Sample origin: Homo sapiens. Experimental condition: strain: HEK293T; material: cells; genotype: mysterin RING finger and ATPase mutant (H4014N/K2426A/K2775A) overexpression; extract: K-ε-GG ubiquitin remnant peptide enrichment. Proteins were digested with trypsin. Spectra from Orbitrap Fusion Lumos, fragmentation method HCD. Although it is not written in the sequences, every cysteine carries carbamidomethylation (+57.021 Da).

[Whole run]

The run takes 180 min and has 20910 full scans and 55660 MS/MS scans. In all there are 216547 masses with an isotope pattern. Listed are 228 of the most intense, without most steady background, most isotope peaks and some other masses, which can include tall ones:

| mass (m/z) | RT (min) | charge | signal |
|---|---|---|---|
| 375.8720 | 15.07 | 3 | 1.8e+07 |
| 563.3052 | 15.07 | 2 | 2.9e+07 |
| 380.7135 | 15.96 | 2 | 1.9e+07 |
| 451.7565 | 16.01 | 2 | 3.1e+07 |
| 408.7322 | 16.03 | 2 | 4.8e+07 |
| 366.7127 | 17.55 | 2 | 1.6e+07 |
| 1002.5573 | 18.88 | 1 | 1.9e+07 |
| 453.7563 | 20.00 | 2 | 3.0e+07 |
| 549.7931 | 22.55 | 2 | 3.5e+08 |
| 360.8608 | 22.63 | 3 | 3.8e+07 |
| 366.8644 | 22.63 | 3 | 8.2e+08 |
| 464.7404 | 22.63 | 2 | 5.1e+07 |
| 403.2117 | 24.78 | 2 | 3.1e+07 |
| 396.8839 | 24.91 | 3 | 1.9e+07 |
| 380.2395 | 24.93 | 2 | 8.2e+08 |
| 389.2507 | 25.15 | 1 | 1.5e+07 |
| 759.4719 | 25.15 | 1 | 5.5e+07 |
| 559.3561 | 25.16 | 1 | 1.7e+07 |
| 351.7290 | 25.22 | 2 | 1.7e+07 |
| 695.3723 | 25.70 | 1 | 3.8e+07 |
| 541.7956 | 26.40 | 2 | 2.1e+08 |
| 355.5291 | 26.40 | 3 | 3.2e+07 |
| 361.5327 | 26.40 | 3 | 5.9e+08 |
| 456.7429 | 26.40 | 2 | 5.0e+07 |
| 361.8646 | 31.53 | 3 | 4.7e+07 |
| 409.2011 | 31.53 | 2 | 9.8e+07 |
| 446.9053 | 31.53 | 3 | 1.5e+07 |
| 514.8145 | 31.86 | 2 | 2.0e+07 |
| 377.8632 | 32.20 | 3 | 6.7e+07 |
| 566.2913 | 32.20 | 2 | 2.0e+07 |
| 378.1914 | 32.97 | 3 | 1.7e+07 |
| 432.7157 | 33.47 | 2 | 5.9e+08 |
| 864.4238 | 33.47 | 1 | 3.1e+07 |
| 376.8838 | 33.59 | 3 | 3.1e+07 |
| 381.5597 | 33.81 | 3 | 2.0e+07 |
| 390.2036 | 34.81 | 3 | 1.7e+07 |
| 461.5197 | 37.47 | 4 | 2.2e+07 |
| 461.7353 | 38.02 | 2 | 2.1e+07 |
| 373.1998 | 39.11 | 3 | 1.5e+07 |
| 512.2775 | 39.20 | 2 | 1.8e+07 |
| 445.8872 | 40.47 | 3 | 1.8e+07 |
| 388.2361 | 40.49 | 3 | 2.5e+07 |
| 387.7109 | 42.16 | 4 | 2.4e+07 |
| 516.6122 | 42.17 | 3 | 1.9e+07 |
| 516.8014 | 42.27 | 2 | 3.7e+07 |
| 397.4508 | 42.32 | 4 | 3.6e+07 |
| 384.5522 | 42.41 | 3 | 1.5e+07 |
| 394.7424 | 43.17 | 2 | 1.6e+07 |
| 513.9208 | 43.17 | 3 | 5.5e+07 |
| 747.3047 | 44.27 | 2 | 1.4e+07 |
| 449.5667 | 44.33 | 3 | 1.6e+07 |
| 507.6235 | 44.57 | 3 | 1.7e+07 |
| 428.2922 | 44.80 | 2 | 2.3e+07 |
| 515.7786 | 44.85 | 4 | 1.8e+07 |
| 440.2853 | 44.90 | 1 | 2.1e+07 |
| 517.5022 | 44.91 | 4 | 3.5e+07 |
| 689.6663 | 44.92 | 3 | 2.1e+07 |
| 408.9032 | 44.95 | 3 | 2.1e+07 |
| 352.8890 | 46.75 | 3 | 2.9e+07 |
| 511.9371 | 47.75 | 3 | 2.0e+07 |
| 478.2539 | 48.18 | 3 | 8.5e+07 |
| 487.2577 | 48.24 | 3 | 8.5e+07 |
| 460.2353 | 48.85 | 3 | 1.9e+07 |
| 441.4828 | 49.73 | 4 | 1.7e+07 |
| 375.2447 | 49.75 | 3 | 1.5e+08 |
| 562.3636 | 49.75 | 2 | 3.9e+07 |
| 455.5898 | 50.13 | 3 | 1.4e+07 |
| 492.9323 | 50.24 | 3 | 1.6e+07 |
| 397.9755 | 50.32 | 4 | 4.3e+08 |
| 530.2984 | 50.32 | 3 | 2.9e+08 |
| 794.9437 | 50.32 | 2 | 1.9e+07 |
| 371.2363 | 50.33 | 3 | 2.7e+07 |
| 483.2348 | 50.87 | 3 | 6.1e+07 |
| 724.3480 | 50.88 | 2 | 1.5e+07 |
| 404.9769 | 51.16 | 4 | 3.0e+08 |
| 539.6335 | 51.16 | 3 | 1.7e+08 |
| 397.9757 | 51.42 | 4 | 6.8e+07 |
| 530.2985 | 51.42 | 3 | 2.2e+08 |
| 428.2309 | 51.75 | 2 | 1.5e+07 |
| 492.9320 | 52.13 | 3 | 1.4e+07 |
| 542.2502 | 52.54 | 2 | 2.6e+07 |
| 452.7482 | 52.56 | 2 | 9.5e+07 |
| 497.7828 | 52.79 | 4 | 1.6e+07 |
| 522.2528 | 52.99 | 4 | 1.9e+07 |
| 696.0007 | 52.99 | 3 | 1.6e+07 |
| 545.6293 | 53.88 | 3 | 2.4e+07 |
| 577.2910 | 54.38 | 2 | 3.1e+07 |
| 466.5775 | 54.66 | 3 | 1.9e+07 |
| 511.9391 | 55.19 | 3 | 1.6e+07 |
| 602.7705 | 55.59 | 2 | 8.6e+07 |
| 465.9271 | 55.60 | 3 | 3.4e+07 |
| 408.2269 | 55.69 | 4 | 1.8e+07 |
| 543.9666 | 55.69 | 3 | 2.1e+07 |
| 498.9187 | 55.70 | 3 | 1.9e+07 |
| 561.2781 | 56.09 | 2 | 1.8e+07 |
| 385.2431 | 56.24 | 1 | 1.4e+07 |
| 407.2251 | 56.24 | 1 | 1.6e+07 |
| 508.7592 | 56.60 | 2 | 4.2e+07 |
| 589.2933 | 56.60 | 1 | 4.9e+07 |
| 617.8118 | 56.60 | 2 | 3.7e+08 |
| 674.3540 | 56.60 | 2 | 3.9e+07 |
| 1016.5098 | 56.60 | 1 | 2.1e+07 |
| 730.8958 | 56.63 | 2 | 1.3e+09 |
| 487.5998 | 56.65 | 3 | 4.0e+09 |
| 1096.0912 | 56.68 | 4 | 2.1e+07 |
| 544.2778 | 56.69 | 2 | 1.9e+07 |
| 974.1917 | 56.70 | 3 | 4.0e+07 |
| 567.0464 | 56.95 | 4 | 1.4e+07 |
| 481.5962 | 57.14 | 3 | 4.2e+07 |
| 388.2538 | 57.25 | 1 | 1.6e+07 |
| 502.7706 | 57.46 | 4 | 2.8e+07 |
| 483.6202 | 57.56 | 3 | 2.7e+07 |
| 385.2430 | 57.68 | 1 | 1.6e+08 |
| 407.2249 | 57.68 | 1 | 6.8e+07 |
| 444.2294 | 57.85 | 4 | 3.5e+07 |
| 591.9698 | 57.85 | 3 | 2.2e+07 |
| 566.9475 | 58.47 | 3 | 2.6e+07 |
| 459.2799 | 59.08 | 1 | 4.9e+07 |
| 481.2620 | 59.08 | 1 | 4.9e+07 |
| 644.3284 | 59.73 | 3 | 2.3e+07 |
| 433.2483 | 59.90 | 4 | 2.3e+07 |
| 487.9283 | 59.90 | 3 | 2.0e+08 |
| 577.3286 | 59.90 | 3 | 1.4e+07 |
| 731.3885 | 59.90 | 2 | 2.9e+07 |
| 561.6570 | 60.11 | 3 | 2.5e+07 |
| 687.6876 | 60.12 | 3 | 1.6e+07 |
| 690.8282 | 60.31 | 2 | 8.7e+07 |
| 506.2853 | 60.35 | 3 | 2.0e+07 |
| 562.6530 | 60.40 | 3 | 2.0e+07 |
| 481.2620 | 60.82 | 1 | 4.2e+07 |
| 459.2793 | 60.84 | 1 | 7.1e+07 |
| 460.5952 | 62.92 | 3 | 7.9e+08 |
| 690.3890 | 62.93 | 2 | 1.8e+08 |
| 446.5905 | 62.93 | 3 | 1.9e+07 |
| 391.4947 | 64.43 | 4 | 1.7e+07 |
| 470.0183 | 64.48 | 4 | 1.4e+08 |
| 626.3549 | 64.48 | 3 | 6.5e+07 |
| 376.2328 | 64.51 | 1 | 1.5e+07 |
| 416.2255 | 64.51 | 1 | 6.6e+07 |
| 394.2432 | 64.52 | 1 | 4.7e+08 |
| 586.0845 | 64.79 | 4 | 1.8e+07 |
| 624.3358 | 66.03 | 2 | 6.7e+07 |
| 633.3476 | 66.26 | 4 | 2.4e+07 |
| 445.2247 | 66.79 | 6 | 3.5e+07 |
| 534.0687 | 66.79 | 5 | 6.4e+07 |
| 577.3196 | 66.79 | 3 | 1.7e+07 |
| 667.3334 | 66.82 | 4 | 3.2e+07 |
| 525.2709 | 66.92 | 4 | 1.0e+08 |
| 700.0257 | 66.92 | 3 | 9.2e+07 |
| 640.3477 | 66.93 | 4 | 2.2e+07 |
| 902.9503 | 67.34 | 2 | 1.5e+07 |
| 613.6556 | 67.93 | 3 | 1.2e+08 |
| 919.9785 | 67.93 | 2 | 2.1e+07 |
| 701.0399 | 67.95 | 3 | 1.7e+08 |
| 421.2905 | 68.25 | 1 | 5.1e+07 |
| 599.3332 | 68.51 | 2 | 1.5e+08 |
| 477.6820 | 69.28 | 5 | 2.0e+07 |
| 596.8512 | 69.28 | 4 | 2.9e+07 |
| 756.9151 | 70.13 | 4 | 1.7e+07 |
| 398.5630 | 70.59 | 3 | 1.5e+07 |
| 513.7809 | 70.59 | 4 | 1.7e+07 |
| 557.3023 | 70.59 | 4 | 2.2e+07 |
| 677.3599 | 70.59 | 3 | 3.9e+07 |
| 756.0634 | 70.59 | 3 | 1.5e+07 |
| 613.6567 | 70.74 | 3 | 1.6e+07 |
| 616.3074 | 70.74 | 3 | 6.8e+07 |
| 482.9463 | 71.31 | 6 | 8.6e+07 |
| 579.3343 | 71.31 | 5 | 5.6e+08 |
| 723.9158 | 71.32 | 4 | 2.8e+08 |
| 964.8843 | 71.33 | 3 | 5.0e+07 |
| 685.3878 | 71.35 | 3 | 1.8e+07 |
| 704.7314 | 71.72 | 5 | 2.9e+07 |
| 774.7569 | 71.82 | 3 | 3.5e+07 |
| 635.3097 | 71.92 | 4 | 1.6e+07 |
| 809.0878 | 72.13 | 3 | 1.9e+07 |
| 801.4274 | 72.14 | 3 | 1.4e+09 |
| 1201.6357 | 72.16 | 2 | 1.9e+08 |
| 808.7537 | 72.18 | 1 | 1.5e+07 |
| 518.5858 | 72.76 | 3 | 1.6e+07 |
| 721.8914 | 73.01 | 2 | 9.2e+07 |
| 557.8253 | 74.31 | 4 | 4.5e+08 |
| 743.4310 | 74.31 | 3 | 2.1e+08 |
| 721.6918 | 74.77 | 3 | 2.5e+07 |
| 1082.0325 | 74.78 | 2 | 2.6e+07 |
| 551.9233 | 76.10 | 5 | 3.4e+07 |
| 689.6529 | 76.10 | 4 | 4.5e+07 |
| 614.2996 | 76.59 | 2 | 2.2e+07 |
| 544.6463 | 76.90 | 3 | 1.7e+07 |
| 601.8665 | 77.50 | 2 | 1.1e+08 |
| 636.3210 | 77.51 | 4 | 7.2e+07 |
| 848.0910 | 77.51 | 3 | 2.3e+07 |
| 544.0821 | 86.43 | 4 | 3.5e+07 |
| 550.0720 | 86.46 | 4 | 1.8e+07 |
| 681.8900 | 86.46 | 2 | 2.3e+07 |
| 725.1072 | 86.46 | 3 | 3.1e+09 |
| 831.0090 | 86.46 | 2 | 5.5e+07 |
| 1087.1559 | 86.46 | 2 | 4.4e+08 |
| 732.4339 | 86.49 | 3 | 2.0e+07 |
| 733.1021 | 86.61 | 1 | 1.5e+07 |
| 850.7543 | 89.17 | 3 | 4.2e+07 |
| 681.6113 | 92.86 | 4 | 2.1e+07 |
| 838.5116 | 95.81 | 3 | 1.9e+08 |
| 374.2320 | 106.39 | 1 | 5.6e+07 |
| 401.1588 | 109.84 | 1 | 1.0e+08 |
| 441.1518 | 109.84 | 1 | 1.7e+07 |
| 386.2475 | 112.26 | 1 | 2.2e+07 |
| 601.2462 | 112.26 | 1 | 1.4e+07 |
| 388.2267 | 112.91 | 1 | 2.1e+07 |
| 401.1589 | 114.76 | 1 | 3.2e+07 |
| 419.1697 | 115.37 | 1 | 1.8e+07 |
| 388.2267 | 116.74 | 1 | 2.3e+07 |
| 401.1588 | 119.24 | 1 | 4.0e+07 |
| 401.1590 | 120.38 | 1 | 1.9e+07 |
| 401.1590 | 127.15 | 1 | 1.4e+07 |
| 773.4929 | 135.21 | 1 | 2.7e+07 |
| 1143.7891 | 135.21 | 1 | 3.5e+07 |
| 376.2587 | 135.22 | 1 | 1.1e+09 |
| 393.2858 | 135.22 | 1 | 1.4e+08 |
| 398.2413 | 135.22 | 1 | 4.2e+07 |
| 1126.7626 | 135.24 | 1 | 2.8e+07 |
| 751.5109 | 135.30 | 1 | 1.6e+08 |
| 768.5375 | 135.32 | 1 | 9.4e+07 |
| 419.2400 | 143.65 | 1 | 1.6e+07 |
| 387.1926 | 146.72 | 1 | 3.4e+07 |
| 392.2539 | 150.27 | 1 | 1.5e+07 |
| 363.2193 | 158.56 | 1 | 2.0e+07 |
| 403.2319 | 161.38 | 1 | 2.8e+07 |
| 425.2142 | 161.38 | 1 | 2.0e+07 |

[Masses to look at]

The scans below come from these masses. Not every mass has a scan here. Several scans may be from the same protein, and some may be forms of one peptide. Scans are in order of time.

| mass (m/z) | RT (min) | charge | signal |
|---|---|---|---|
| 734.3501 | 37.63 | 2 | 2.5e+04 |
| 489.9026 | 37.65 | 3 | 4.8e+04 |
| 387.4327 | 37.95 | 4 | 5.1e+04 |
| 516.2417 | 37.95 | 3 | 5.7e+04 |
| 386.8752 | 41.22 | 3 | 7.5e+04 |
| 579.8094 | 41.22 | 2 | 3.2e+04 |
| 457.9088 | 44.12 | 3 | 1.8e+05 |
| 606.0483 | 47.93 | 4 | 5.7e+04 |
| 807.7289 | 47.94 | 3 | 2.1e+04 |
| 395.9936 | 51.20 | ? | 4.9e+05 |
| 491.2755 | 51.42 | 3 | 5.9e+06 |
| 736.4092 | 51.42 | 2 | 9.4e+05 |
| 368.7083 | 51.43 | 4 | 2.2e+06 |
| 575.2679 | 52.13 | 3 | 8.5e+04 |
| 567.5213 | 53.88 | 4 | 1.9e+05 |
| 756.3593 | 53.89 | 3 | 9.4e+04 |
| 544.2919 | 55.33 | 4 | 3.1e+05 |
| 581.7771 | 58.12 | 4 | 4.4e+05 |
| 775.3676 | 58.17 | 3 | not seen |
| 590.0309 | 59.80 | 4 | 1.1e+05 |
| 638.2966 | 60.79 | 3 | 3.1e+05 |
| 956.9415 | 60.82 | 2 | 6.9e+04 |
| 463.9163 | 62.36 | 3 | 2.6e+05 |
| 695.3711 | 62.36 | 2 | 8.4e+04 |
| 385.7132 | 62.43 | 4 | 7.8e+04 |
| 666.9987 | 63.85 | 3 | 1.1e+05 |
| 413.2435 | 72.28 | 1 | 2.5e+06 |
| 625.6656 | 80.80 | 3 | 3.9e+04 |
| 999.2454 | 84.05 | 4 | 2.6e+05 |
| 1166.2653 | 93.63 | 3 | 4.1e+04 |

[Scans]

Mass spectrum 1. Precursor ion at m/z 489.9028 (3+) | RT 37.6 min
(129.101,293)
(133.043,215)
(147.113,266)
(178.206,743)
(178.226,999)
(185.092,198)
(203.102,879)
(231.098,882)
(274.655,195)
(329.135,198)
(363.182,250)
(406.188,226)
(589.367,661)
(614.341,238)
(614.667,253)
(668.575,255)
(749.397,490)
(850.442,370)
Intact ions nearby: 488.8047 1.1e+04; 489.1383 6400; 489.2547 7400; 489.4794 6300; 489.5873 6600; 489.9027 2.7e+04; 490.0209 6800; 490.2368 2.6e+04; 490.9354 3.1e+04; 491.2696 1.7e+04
Peaks accounted for: {"b2": 231.098, "a2": 203.102, "y4": 589.367, "y5": 749.397, "y6": 850.442, "y1-H2O": 129.101, "y1": 147.113, "Imm-C(cam)": 133.043}
Suggested sequence: TEVCQTCSK(+114.04)LK
Estimated confidence: near certain, 99%
Source protein: Pre-mRNA-splicing factor RBM22 (RBM22, Q9NW64)

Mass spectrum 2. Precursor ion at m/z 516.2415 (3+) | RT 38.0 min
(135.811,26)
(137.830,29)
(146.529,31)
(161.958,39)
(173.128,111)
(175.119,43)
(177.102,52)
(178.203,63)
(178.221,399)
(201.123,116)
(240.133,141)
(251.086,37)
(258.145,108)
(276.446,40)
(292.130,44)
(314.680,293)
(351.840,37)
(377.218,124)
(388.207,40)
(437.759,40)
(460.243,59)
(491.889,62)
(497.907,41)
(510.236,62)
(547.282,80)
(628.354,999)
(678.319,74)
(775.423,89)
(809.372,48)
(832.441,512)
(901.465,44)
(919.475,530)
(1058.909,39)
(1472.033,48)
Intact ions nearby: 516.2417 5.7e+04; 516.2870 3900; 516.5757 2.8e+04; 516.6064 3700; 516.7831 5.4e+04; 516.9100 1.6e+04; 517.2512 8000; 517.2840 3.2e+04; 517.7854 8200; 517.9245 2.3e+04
Peaks accounted for: {"y5": 547.282, "y6": 678.319, "precursor-H2O^3": 510.236, "y4": 460.243, "y7": 809.372, "y1": 175.119}
Suggested sequence: QEK(+114.04)THMMSAVDR
Estimated confidence: very likely, 90%
Source protein: Receptor-type tyrosine-protein phosphatase U (PTPRU, Q92729)

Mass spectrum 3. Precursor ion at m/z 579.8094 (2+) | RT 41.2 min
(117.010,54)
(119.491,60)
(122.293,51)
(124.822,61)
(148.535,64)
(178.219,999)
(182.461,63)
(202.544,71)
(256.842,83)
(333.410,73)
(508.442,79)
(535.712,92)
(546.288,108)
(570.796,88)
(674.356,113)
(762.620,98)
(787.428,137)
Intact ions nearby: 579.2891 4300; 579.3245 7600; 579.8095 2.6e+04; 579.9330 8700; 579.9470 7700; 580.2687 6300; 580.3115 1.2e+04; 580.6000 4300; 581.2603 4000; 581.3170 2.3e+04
Peaks accounted for: {"y6": 787.428, "y5": 674.356, "y4": 546.288, "precursor-H2O^2": 570.796}
Suggested sequence: EK(+114.04)LQEELR
Estimated confidence: very likely, 90%
Source protein: Butyrophilin subfamily 2 member A1 (BTN2A1, Q7KYR7)

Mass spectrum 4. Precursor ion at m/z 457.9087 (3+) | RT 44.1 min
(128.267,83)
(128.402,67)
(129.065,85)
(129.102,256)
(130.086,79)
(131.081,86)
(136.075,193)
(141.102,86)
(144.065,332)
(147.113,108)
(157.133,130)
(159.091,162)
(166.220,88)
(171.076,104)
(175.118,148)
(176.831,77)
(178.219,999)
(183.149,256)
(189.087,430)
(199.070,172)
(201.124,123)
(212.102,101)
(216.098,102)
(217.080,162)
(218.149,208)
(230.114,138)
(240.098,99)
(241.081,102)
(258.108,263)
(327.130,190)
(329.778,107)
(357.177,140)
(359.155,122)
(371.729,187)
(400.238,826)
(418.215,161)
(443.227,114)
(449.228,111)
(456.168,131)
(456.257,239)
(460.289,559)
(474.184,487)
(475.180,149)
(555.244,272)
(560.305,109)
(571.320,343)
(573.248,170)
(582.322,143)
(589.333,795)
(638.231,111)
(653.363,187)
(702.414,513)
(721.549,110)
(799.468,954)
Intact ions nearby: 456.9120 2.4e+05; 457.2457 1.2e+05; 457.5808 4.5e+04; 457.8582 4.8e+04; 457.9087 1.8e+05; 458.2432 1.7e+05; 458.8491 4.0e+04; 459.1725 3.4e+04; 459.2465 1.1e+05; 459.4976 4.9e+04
Peaks accounted for: {"y6": 799.468, "y6^2": 400.238, "y4": 589.333, "y3": 460.289, "y5": 702.414, "b4": 474.184, "a2": 189.087, "y4-H2O": 571.320, "b5-H2O": 555.244, "internal QE": 258.108, "y1-H2O": 129.102, "y2": 218.149, "b3-H2O": 327.130, "internal PLEK(+114.04)A": 653.363, "b2-H2O": 199.070, "b5": 573.248, "b2": 217.080, "internal PLEK(+114.04)": 582.322, "internal QEV": 357.177, "internal TQ": 230.114, "b4-H2O": 456.168, "y2-NH3": 201.124, "internal TQE": 359.155, "internal EK(+114.04)A": 443.227, "y1": 147.113, "internal TQ-H2O": 212.102, "internal QE-H2O": 240.098, "y1-NH3": 130.086}
Suggested sequence: DTQEVPLEK(+114.04)AK
Estimated confidence: near certain, 99%
Source protein: YTH domain-containing family protein 1 (YTHDF1, Q9BYJ9) (or a close relative)

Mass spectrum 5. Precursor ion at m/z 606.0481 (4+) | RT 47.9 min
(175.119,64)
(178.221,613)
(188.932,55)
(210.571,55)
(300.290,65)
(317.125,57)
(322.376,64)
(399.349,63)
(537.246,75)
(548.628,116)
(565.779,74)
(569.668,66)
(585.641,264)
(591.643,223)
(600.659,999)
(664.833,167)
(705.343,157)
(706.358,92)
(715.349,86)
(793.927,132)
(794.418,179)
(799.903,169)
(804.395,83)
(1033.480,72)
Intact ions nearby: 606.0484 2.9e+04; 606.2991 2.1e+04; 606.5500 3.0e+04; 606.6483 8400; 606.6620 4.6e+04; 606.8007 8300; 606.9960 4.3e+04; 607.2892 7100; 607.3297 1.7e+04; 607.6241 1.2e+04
Peaks accounted for: {"y12^2": 664.833, "b5": 705.343, "y13-H2O^2": 706.358, "y13^2": 715.349, "b6": 804.395, "b3": 537.246, "y10^2": 565.779}
Suggested sequence: K(+114.04)YMPAVTSTPTVNQHETSTSK
Estimated confidence: very likely, 90%
Source protein: Pericentriolar material 1 protein (PCM1, Q15154)

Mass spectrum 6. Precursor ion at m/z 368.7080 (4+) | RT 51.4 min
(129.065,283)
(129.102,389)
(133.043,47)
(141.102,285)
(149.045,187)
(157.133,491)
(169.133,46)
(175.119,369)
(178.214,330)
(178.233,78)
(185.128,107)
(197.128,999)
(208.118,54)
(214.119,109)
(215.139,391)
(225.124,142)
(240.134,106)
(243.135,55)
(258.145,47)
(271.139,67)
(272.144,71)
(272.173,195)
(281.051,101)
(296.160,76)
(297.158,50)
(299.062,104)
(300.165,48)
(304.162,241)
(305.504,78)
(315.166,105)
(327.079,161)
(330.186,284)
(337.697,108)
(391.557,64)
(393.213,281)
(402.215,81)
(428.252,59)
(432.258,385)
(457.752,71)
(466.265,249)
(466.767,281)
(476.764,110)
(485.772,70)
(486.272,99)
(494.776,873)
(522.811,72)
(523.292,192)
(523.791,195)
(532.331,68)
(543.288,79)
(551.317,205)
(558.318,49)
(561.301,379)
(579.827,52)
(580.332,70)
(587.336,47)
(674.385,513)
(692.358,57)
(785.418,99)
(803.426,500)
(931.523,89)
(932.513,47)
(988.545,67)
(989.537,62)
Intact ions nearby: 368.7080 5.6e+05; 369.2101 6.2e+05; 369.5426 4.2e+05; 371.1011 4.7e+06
Peaks accounted for: {"y5": 674.385, "y6": 803.426, "a2": 215.139, "y3": 432.258, "y4": 561.301, "y1": 175.119, "y6-H2O^2": 393.213, "y2": 304.162, "y7^2+i": 523.791, "y7^2": 523.292, "b2-H2O": 225.124, "y5^2": 337.697, "y6-H2O": 785.418, "y6^2": 402.215, "y4-H2O": 543.288, "b3-H2O": 296.160, "y4-H2O^2": 272.144, "y8^2+i": 580.332, "b2": 243.135, "y3-NH3^2": 208.118, "y8^2": 579.827}
Suggested sequence: EIALK(+114.04)ELEKER
Estimated confidence: near certain, 99%
Source protein: Butyrophilin subfamily 2 member A1 (BTN2A1, Q7KYR7)

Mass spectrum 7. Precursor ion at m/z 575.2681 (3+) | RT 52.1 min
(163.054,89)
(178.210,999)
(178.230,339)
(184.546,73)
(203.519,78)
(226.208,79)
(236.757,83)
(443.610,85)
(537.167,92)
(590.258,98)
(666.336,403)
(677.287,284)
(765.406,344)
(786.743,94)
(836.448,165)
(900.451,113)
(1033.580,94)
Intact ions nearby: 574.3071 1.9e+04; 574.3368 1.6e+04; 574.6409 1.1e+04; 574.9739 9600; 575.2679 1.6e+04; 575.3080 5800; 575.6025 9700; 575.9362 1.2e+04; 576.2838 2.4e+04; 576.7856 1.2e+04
Peaks accounted for: {"y6": 677.287, "b8": 900.451, "y5": 590.258}
Suggested sequence: GK(+114.04)VSEGLDFSDDNAR
Estimated confidence: toss-up, 60%
Source protein: Fanconi anemia group J protein (BRIP1, Q9BX63), if the peptide is right

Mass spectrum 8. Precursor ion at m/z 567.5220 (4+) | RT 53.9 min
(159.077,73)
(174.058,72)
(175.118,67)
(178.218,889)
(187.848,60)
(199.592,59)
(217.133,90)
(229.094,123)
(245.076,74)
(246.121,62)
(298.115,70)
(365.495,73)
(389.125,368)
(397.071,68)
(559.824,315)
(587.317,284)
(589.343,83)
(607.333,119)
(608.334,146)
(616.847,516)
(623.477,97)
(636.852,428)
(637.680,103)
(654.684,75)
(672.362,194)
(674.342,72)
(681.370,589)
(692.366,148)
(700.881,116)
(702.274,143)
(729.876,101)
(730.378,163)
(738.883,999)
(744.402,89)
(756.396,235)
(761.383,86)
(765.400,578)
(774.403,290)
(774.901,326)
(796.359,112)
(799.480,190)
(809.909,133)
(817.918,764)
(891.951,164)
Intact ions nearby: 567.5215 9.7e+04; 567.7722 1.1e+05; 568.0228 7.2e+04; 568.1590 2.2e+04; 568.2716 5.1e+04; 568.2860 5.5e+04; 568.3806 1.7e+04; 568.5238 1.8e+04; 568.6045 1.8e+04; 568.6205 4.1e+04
Peaks accounted for: {"y11^2": 738.883, "y13^2": 817.918, "y10^2": 681.370, "y12-H2O^2": 765.400, "y9^2": 616.847, "b3": 389.125, "y12^2+i": 774.901, "y8^2": 559.824, "y12^2": 774.403, "y10-H2O^2": 672.362, "y6": 799.480, "y11-H2O^2+i": 730.378, "y9-NH3^2": 608.334, "b6-H2O": 702.274, "b2": 229.094, "y11-H2O^2": 729.876, "y4": 589.343, "internal DE": 245.076, "internal SA": 159.077, "y1": 175.118}
Suggested sequence: NNCPFSADENYRPLAK(+114.04)TR
Estimated confidence: near certain, 99%
Source protein: Pericentriolar material 1 protein (PCM1, Q15154)

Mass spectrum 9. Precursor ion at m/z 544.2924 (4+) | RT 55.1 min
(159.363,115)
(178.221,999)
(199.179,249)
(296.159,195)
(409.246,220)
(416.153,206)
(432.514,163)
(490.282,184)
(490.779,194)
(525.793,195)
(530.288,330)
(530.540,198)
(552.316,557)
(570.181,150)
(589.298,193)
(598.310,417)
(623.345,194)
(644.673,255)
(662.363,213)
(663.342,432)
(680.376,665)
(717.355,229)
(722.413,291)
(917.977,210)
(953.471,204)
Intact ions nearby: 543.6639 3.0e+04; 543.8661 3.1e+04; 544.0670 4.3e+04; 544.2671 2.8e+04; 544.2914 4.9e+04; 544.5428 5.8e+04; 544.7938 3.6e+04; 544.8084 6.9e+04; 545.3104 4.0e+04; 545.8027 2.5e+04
Peaks accounted for: {"b10^2": 598.310, "y6": 722.413, "y17^3": 644.673, "y16^2": 917.977, "y5": 623.345, "b10-H2O^2": 589.298, "y8^2": 490.282}
Suggested sequence: K(+114.04)PSASERLPDEKVELFSK
Estimated confidence: likely, 80%
Lower-ranked matches: KPSASERLPDEK(+114.04)VELFSK, long shot, 5%
Source protein: Pericentriolar material 1 protein (PCM1, Q15154)

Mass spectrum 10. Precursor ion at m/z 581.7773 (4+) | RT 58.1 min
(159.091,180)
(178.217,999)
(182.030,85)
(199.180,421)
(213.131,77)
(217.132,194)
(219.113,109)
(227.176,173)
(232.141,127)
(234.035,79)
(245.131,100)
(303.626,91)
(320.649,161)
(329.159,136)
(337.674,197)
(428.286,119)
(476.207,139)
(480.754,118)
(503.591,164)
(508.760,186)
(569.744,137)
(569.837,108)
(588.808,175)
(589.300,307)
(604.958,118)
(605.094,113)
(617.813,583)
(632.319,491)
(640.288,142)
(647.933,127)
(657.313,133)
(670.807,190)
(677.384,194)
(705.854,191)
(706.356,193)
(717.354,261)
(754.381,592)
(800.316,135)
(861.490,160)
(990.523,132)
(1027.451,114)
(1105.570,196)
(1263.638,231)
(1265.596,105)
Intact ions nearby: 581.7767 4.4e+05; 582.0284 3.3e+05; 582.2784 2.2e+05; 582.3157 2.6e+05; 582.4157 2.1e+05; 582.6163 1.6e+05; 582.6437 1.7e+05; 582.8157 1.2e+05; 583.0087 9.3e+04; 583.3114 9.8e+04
Peaks accounted for: {"y13^2": 754.381, "y11^2": 632.319, "y11": 1263.638, "y9": 1105.570, "y12^2+i": 706.356, "y12^2": 705.854, "Imm-W": 159.091, "y10^2": 588.808, "b4-NH3^2": 320.649, "y7": 861.490, "b4-NH3": 640.288, "b4^2": 329.159, "b5-NH3": 800.316, "b4": 657.313, "y8": 990.523, "y4": 428.286}
Suggested sequence: WK(+114.04)NNCPFSADENYRPLAK
Estimated confidence: near certain, 99%
Source protein: Pericentriolar material 1 protein (PCM1, Q15154)

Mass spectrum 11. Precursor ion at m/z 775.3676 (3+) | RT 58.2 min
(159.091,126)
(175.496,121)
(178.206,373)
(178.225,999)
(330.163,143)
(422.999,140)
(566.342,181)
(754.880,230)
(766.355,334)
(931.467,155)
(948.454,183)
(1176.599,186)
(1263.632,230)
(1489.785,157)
Peaks accounted for: {"y11": 1263.632, "y10": 1176.599, "y16^2": 948.454, "Imm-W": 159.091}
Suggested sequence: WK(+114.04)NNCPFSADENYRPLAK
Estimated confidence: toss-up, 60%
Source protein: Pericentriolar material 1 protein (PCM1, Q15154), if the peptide is right

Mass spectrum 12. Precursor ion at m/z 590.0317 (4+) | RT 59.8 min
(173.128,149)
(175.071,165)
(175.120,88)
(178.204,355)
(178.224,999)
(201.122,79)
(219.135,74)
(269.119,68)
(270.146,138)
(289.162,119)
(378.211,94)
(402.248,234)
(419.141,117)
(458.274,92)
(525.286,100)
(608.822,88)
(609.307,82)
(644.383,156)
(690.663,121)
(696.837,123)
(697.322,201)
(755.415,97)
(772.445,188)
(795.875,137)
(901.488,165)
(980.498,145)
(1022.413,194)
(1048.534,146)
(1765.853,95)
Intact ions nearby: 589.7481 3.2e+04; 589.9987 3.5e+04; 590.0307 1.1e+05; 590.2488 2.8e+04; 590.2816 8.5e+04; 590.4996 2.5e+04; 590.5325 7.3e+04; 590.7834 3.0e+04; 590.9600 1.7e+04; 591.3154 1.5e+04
Peaks accounted for: {"y3": 402.248, "y5": 772.445, "y6": 901.488, "b2": 175.071, "y4": 644.383, "b3-H2O": 270.146, "y16^3": 690.663, "y2": 289.162, "y5-NH3": 755.415, "y5-NH3^2": 378.211, "y1": 175.120}
Suggested sequence: SSLVDEHPEDAEFEQK(+114.04)INR
Estimated confidence: near certain, 99%
Source protein: Pericentriolar material 1 protein (PCM1, Q15154)

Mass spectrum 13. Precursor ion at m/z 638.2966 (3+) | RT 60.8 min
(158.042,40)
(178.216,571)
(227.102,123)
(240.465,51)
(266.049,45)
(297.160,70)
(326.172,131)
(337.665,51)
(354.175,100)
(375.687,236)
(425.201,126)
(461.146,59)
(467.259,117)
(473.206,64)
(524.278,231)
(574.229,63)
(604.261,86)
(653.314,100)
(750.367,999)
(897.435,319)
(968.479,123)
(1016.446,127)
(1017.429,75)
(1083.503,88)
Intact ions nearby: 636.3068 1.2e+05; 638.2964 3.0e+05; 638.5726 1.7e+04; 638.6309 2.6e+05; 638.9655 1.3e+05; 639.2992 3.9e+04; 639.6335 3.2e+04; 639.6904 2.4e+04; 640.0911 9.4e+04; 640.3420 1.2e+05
Peaks accounted for: {"y6": 750.367, "y7": 897.435, "y6^2": 375.687, "y4": 524.278, "internal PEV": 326.172, "b8": 1016.446, "y3": 425.201, "y8": 968.479, "internal PE": 227.102, "b3-H2O": 467.259, "b2-H2O": 354.175, "y5": 653.314, "y9": 1083.503, "internal PEVYD": 604.261, "b7^2": 473.206, "internal GCQD": 461.146}
Suggested sequence: EK(+114.04)LGCQDAFPEVYDK
Estimated confidence: near certain, 99%
Source protein: Delta(24)-sterol reductase (DHCR24, Q15392)

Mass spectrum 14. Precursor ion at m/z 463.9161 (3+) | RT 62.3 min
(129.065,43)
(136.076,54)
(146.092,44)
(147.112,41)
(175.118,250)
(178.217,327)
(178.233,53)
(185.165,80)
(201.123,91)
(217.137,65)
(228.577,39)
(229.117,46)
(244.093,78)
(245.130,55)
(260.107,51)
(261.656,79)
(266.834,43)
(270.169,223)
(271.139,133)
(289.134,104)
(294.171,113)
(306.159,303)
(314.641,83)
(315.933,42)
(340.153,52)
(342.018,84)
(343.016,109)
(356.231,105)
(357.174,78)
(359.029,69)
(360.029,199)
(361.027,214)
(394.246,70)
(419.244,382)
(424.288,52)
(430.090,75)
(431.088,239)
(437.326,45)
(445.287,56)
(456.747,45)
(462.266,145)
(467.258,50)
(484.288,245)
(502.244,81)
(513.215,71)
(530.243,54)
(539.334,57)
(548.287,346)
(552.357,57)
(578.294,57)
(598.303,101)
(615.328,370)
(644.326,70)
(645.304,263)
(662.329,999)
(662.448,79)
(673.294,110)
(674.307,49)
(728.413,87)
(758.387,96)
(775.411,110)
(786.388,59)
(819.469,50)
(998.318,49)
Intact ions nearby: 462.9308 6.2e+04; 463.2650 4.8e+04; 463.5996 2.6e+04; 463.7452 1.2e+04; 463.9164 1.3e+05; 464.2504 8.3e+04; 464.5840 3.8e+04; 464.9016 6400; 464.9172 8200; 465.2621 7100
Peaks accounted for: {"y5": 662.329, "y3": 419.244, "b4": 615.328, "y4": 548.287, "y2": 306.159, "y5-NH3": 645.304, "y1": 175.118, "b3": 484.288, "y6": 775.411, "b2": 356.231, "y2-NH3": 289.134, "b4-NH3": 598.303, "y6-NH3": 758.387, "b5": 728.413, "internal K(+114.04)QM": 502.244, "internal LNE": 357.174, "internal NE": 244.093, "internal ML-CO": 217.137, "internal ML": 245.130, "internal QM": 260.107, "b3-NH3": 467.258}
Suggested sequence: LK(+114.04)QMLNELMR
Estimated confidence: near certain, 99%
Source protein: Pericentriolar material 1 protein (PCM1, Q15154)

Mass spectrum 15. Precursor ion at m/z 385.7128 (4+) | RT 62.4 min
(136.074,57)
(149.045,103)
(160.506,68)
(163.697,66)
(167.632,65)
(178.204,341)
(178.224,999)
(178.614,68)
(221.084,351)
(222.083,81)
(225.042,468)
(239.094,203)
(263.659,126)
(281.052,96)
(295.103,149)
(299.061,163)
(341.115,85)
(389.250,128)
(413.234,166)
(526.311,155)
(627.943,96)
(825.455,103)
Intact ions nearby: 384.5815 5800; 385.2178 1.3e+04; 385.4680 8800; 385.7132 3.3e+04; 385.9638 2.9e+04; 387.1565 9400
Peaks accounted for: {"y7^2": 413.234, "y4": 526.311, "y3": 389.250, "y4^2": 263.659, "y7": 825.455}
Suggested sequence: MDK(+114.04)LLGELHTLR
Estimated confidence: very likely, 90%
Source protein: Pericentriolar material 1 protein (PCM1, Q15154)

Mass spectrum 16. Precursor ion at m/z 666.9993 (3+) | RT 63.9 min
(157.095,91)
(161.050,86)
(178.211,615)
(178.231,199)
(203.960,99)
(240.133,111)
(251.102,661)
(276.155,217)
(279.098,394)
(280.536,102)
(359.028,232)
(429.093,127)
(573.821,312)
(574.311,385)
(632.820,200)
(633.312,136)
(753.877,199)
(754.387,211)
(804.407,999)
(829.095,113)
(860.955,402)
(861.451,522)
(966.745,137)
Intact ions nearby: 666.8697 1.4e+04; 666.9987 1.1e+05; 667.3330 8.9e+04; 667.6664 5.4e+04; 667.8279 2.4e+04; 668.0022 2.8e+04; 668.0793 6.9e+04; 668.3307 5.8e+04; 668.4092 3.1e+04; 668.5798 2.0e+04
Peaks accounted for: {"y13^2": 804.407, "a2": 251.102, "y14^2+i": 861.451, "y14^2": 860.955, "b2": 279.098, "y2": 276.155, "y11^2": 632.820, "y12^2": 753.877}
Suggested sequence: DYITK(+114.04)ASSMREDLVEK
Estimated confidence: very likely, 90%
Source protein: Pericentriolar material 1 protein (PCM1, Q15154)

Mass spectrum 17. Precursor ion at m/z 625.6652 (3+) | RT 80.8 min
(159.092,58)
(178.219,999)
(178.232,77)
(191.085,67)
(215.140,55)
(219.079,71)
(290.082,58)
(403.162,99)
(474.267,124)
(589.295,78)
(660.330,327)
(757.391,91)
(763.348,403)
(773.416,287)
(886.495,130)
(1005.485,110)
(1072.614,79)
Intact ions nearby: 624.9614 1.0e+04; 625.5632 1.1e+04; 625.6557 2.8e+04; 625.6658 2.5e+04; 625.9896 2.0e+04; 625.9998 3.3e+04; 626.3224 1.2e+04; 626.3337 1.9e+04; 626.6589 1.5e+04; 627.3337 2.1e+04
Peaks accounted for: {"y6": 660.330, "y7": 773.416, "y8": 886.495, "y4": 474.267, "y5": 589.295, "b2": 219.079, "a2": 191.085, "Imm-W": 159.092}
Suggested sequence: SMLQK(+114.04)TWLLADEGLR
Estimated confidence: very likely, 90%
Source protein: RNA polymerase II-associated protein 1 (RPAP1, Q9BWH6)

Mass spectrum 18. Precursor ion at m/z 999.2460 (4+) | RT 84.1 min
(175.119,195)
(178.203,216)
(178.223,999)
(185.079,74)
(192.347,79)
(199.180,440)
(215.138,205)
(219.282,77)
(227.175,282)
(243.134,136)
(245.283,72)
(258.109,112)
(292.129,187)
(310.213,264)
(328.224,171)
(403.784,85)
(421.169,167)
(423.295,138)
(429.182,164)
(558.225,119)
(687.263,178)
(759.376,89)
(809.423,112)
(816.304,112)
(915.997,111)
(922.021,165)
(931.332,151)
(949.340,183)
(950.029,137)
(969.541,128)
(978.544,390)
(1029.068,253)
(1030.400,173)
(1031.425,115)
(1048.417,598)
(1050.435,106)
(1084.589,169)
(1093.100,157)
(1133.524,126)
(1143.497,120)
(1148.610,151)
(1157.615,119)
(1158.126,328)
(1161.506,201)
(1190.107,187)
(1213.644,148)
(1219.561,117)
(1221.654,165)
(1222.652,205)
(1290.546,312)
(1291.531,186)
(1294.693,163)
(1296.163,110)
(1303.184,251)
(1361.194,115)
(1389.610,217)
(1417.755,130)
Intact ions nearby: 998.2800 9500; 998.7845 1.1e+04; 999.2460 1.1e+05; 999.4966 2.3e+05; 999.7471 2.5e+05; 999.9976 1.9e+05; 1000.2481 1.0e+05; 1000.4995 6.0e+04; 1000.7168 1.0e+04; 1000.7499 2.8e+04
Peaks accounted for: nothing assigned
Suggested sequence: no confident match

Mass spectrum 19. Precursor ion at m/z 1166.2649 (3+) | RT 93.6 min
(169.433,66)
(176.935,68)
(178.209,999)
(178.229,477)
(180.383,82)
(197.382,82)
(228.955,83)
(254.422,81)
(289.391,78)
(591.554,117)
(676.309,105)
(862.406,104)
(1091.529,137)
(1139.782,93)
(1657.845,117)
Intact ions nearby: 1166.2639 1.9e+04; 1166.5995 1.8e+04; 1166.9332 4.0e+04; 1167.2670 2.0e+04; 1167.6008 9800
Peaks accounted for: {"y11": 1091.529, "y16": 1657.845, "y6": 676.309, "y8": 862.406}
Suggested sequence: LIDIQEK(+114.04)IQALQTACPDLQLSAASVGNCPTK
Estimated confidence: toss-up, 60%
Source protein: Pericentriolar material 1 protein (PCM1, Q15154), if the peptide is right

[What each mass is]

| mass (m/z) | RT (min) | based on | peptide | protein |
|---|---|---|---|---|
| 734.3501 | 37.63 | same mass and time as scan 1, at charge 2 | TEVCQTCSK(+114.04)LK | RBM22 |
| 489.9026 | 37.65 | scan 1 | TEVCQTCSK(+114.04)LK | RBM22 |
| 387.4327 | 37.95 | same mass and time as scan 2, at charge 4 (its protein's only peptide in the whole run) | QEK(+114.04)THMMSAVDR | PTPRU (rests on one peptide) |
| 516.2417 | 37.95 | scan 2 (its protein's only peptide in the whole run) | QEK(+114.04)THMMSAVDR | PTPRU (rests on one peptide) |
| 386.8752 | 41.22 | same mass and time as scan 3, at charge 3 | EK(+114.04)LQEELR | BTN2A1 |
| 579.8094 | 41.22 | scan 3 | EK(+114.04)LQEELR | BTN2A1 |
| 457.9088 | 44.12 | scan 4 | DTQEVPLEK(+114.04)AK | YTHDF1 (or a close relative) |
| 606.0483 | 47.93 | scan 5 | K(+114.04)YMPAVTSTPTVNQHETSTSK | PCM1 |
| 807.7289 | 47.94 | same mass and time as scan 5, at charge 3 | K(+114.04)YMPAVTSTPTVNQHETSTSK | PCM1 |
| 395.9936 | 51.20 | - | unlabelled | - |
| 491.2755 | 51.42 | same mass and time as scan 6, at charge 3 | EIALK(+114.04)ELEKER | BTN2A1 |
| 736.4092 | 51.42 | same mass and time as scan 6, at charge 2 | EIALK(+114.04)ELEKER | BTN2A1 |
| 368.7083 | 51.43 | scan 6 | EIALK(+114.04)ELEKER | BTN2A1 |
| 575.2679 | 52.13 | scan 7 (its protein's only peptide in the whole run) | GK(+114.04)VSEGLDFSDDNAR (uncertain) | BRIP1, if the peptide is right (rests on one peptide) |
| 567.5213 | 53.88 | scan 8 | NNCPFSADENYRPLAK(+114.04)TR | PCM1 |
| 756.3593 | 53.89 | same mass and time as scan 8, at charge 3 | NNCPFSADENYRPLAK(+114.04)TR | PCM1 |
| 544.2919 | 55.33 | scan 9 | K(+114.04)PSASERLPDEKVELFSK (site uncertain) | PCM1 |
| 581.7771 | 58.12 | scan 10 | WK(+114.04)NNCPFSADENYRPLAK | PCM1 |
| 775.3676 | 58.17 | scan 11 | WK(+114.04)NNCPFSADENYRPLAK (uncertain) | PCM1, if the peptide is right |
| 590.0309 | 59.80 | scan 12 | SSLVDEHPEDAEFEQK(+114.04)INR | PCM1 |
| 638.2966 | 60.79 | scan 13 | EK(+114.04)LGCQDAFPEVYDK | DHCR24 |
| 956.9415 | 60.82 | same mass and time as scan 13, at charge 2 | EK(+114.04)LGCQDAFPEVYDK | DHCR24 |
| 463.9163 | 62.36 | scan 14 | LK(+114.04)QMLNELMR | PCM1 |
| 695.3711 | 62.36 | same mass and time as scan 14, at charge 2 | LK(+114.04)QMLNELMR | PCM1 |
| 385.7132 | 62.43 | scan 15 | MDK(+114.04)LLGELHTLR | PCM1 |
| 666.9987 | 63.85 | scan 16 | DYITK(+114.04)ASSMREDLVEK | PCM1 |
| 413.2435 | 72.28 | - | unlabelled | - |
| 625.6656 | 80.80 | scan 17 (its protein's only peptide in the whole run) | SMLQK(+114.04)TWLLADEGLR | RPAP1 (rests on one peptide) |
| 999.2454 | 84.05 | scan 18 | unlabelled | - |
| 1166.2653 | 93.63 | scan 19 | LIDIQEK(+114.04)IQALQTACPDLQLSAASVGNCPTK (uncertain) | PCM1, if the peptide is right |

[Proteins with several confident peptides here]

- Scans 3 and 6: 2 peptides of Butyrophilin subfamily 2 member A1 (BTN2A1, Q7KYR7). These scans cover residues 291-301 and 312-319 of its 527 residues.
- Scans 5, 8, 9, 10, 12, 14, 15 and 16: 8 peptides of Pericentriolar material 1 protein (PCM1, Q15154). These scans cover residues 214-229, 382-399, 410-421, 643-661, 787-807, 953-972 and 1075-1084 of its 2024 residues. Scans 11 and 19 may belong here too.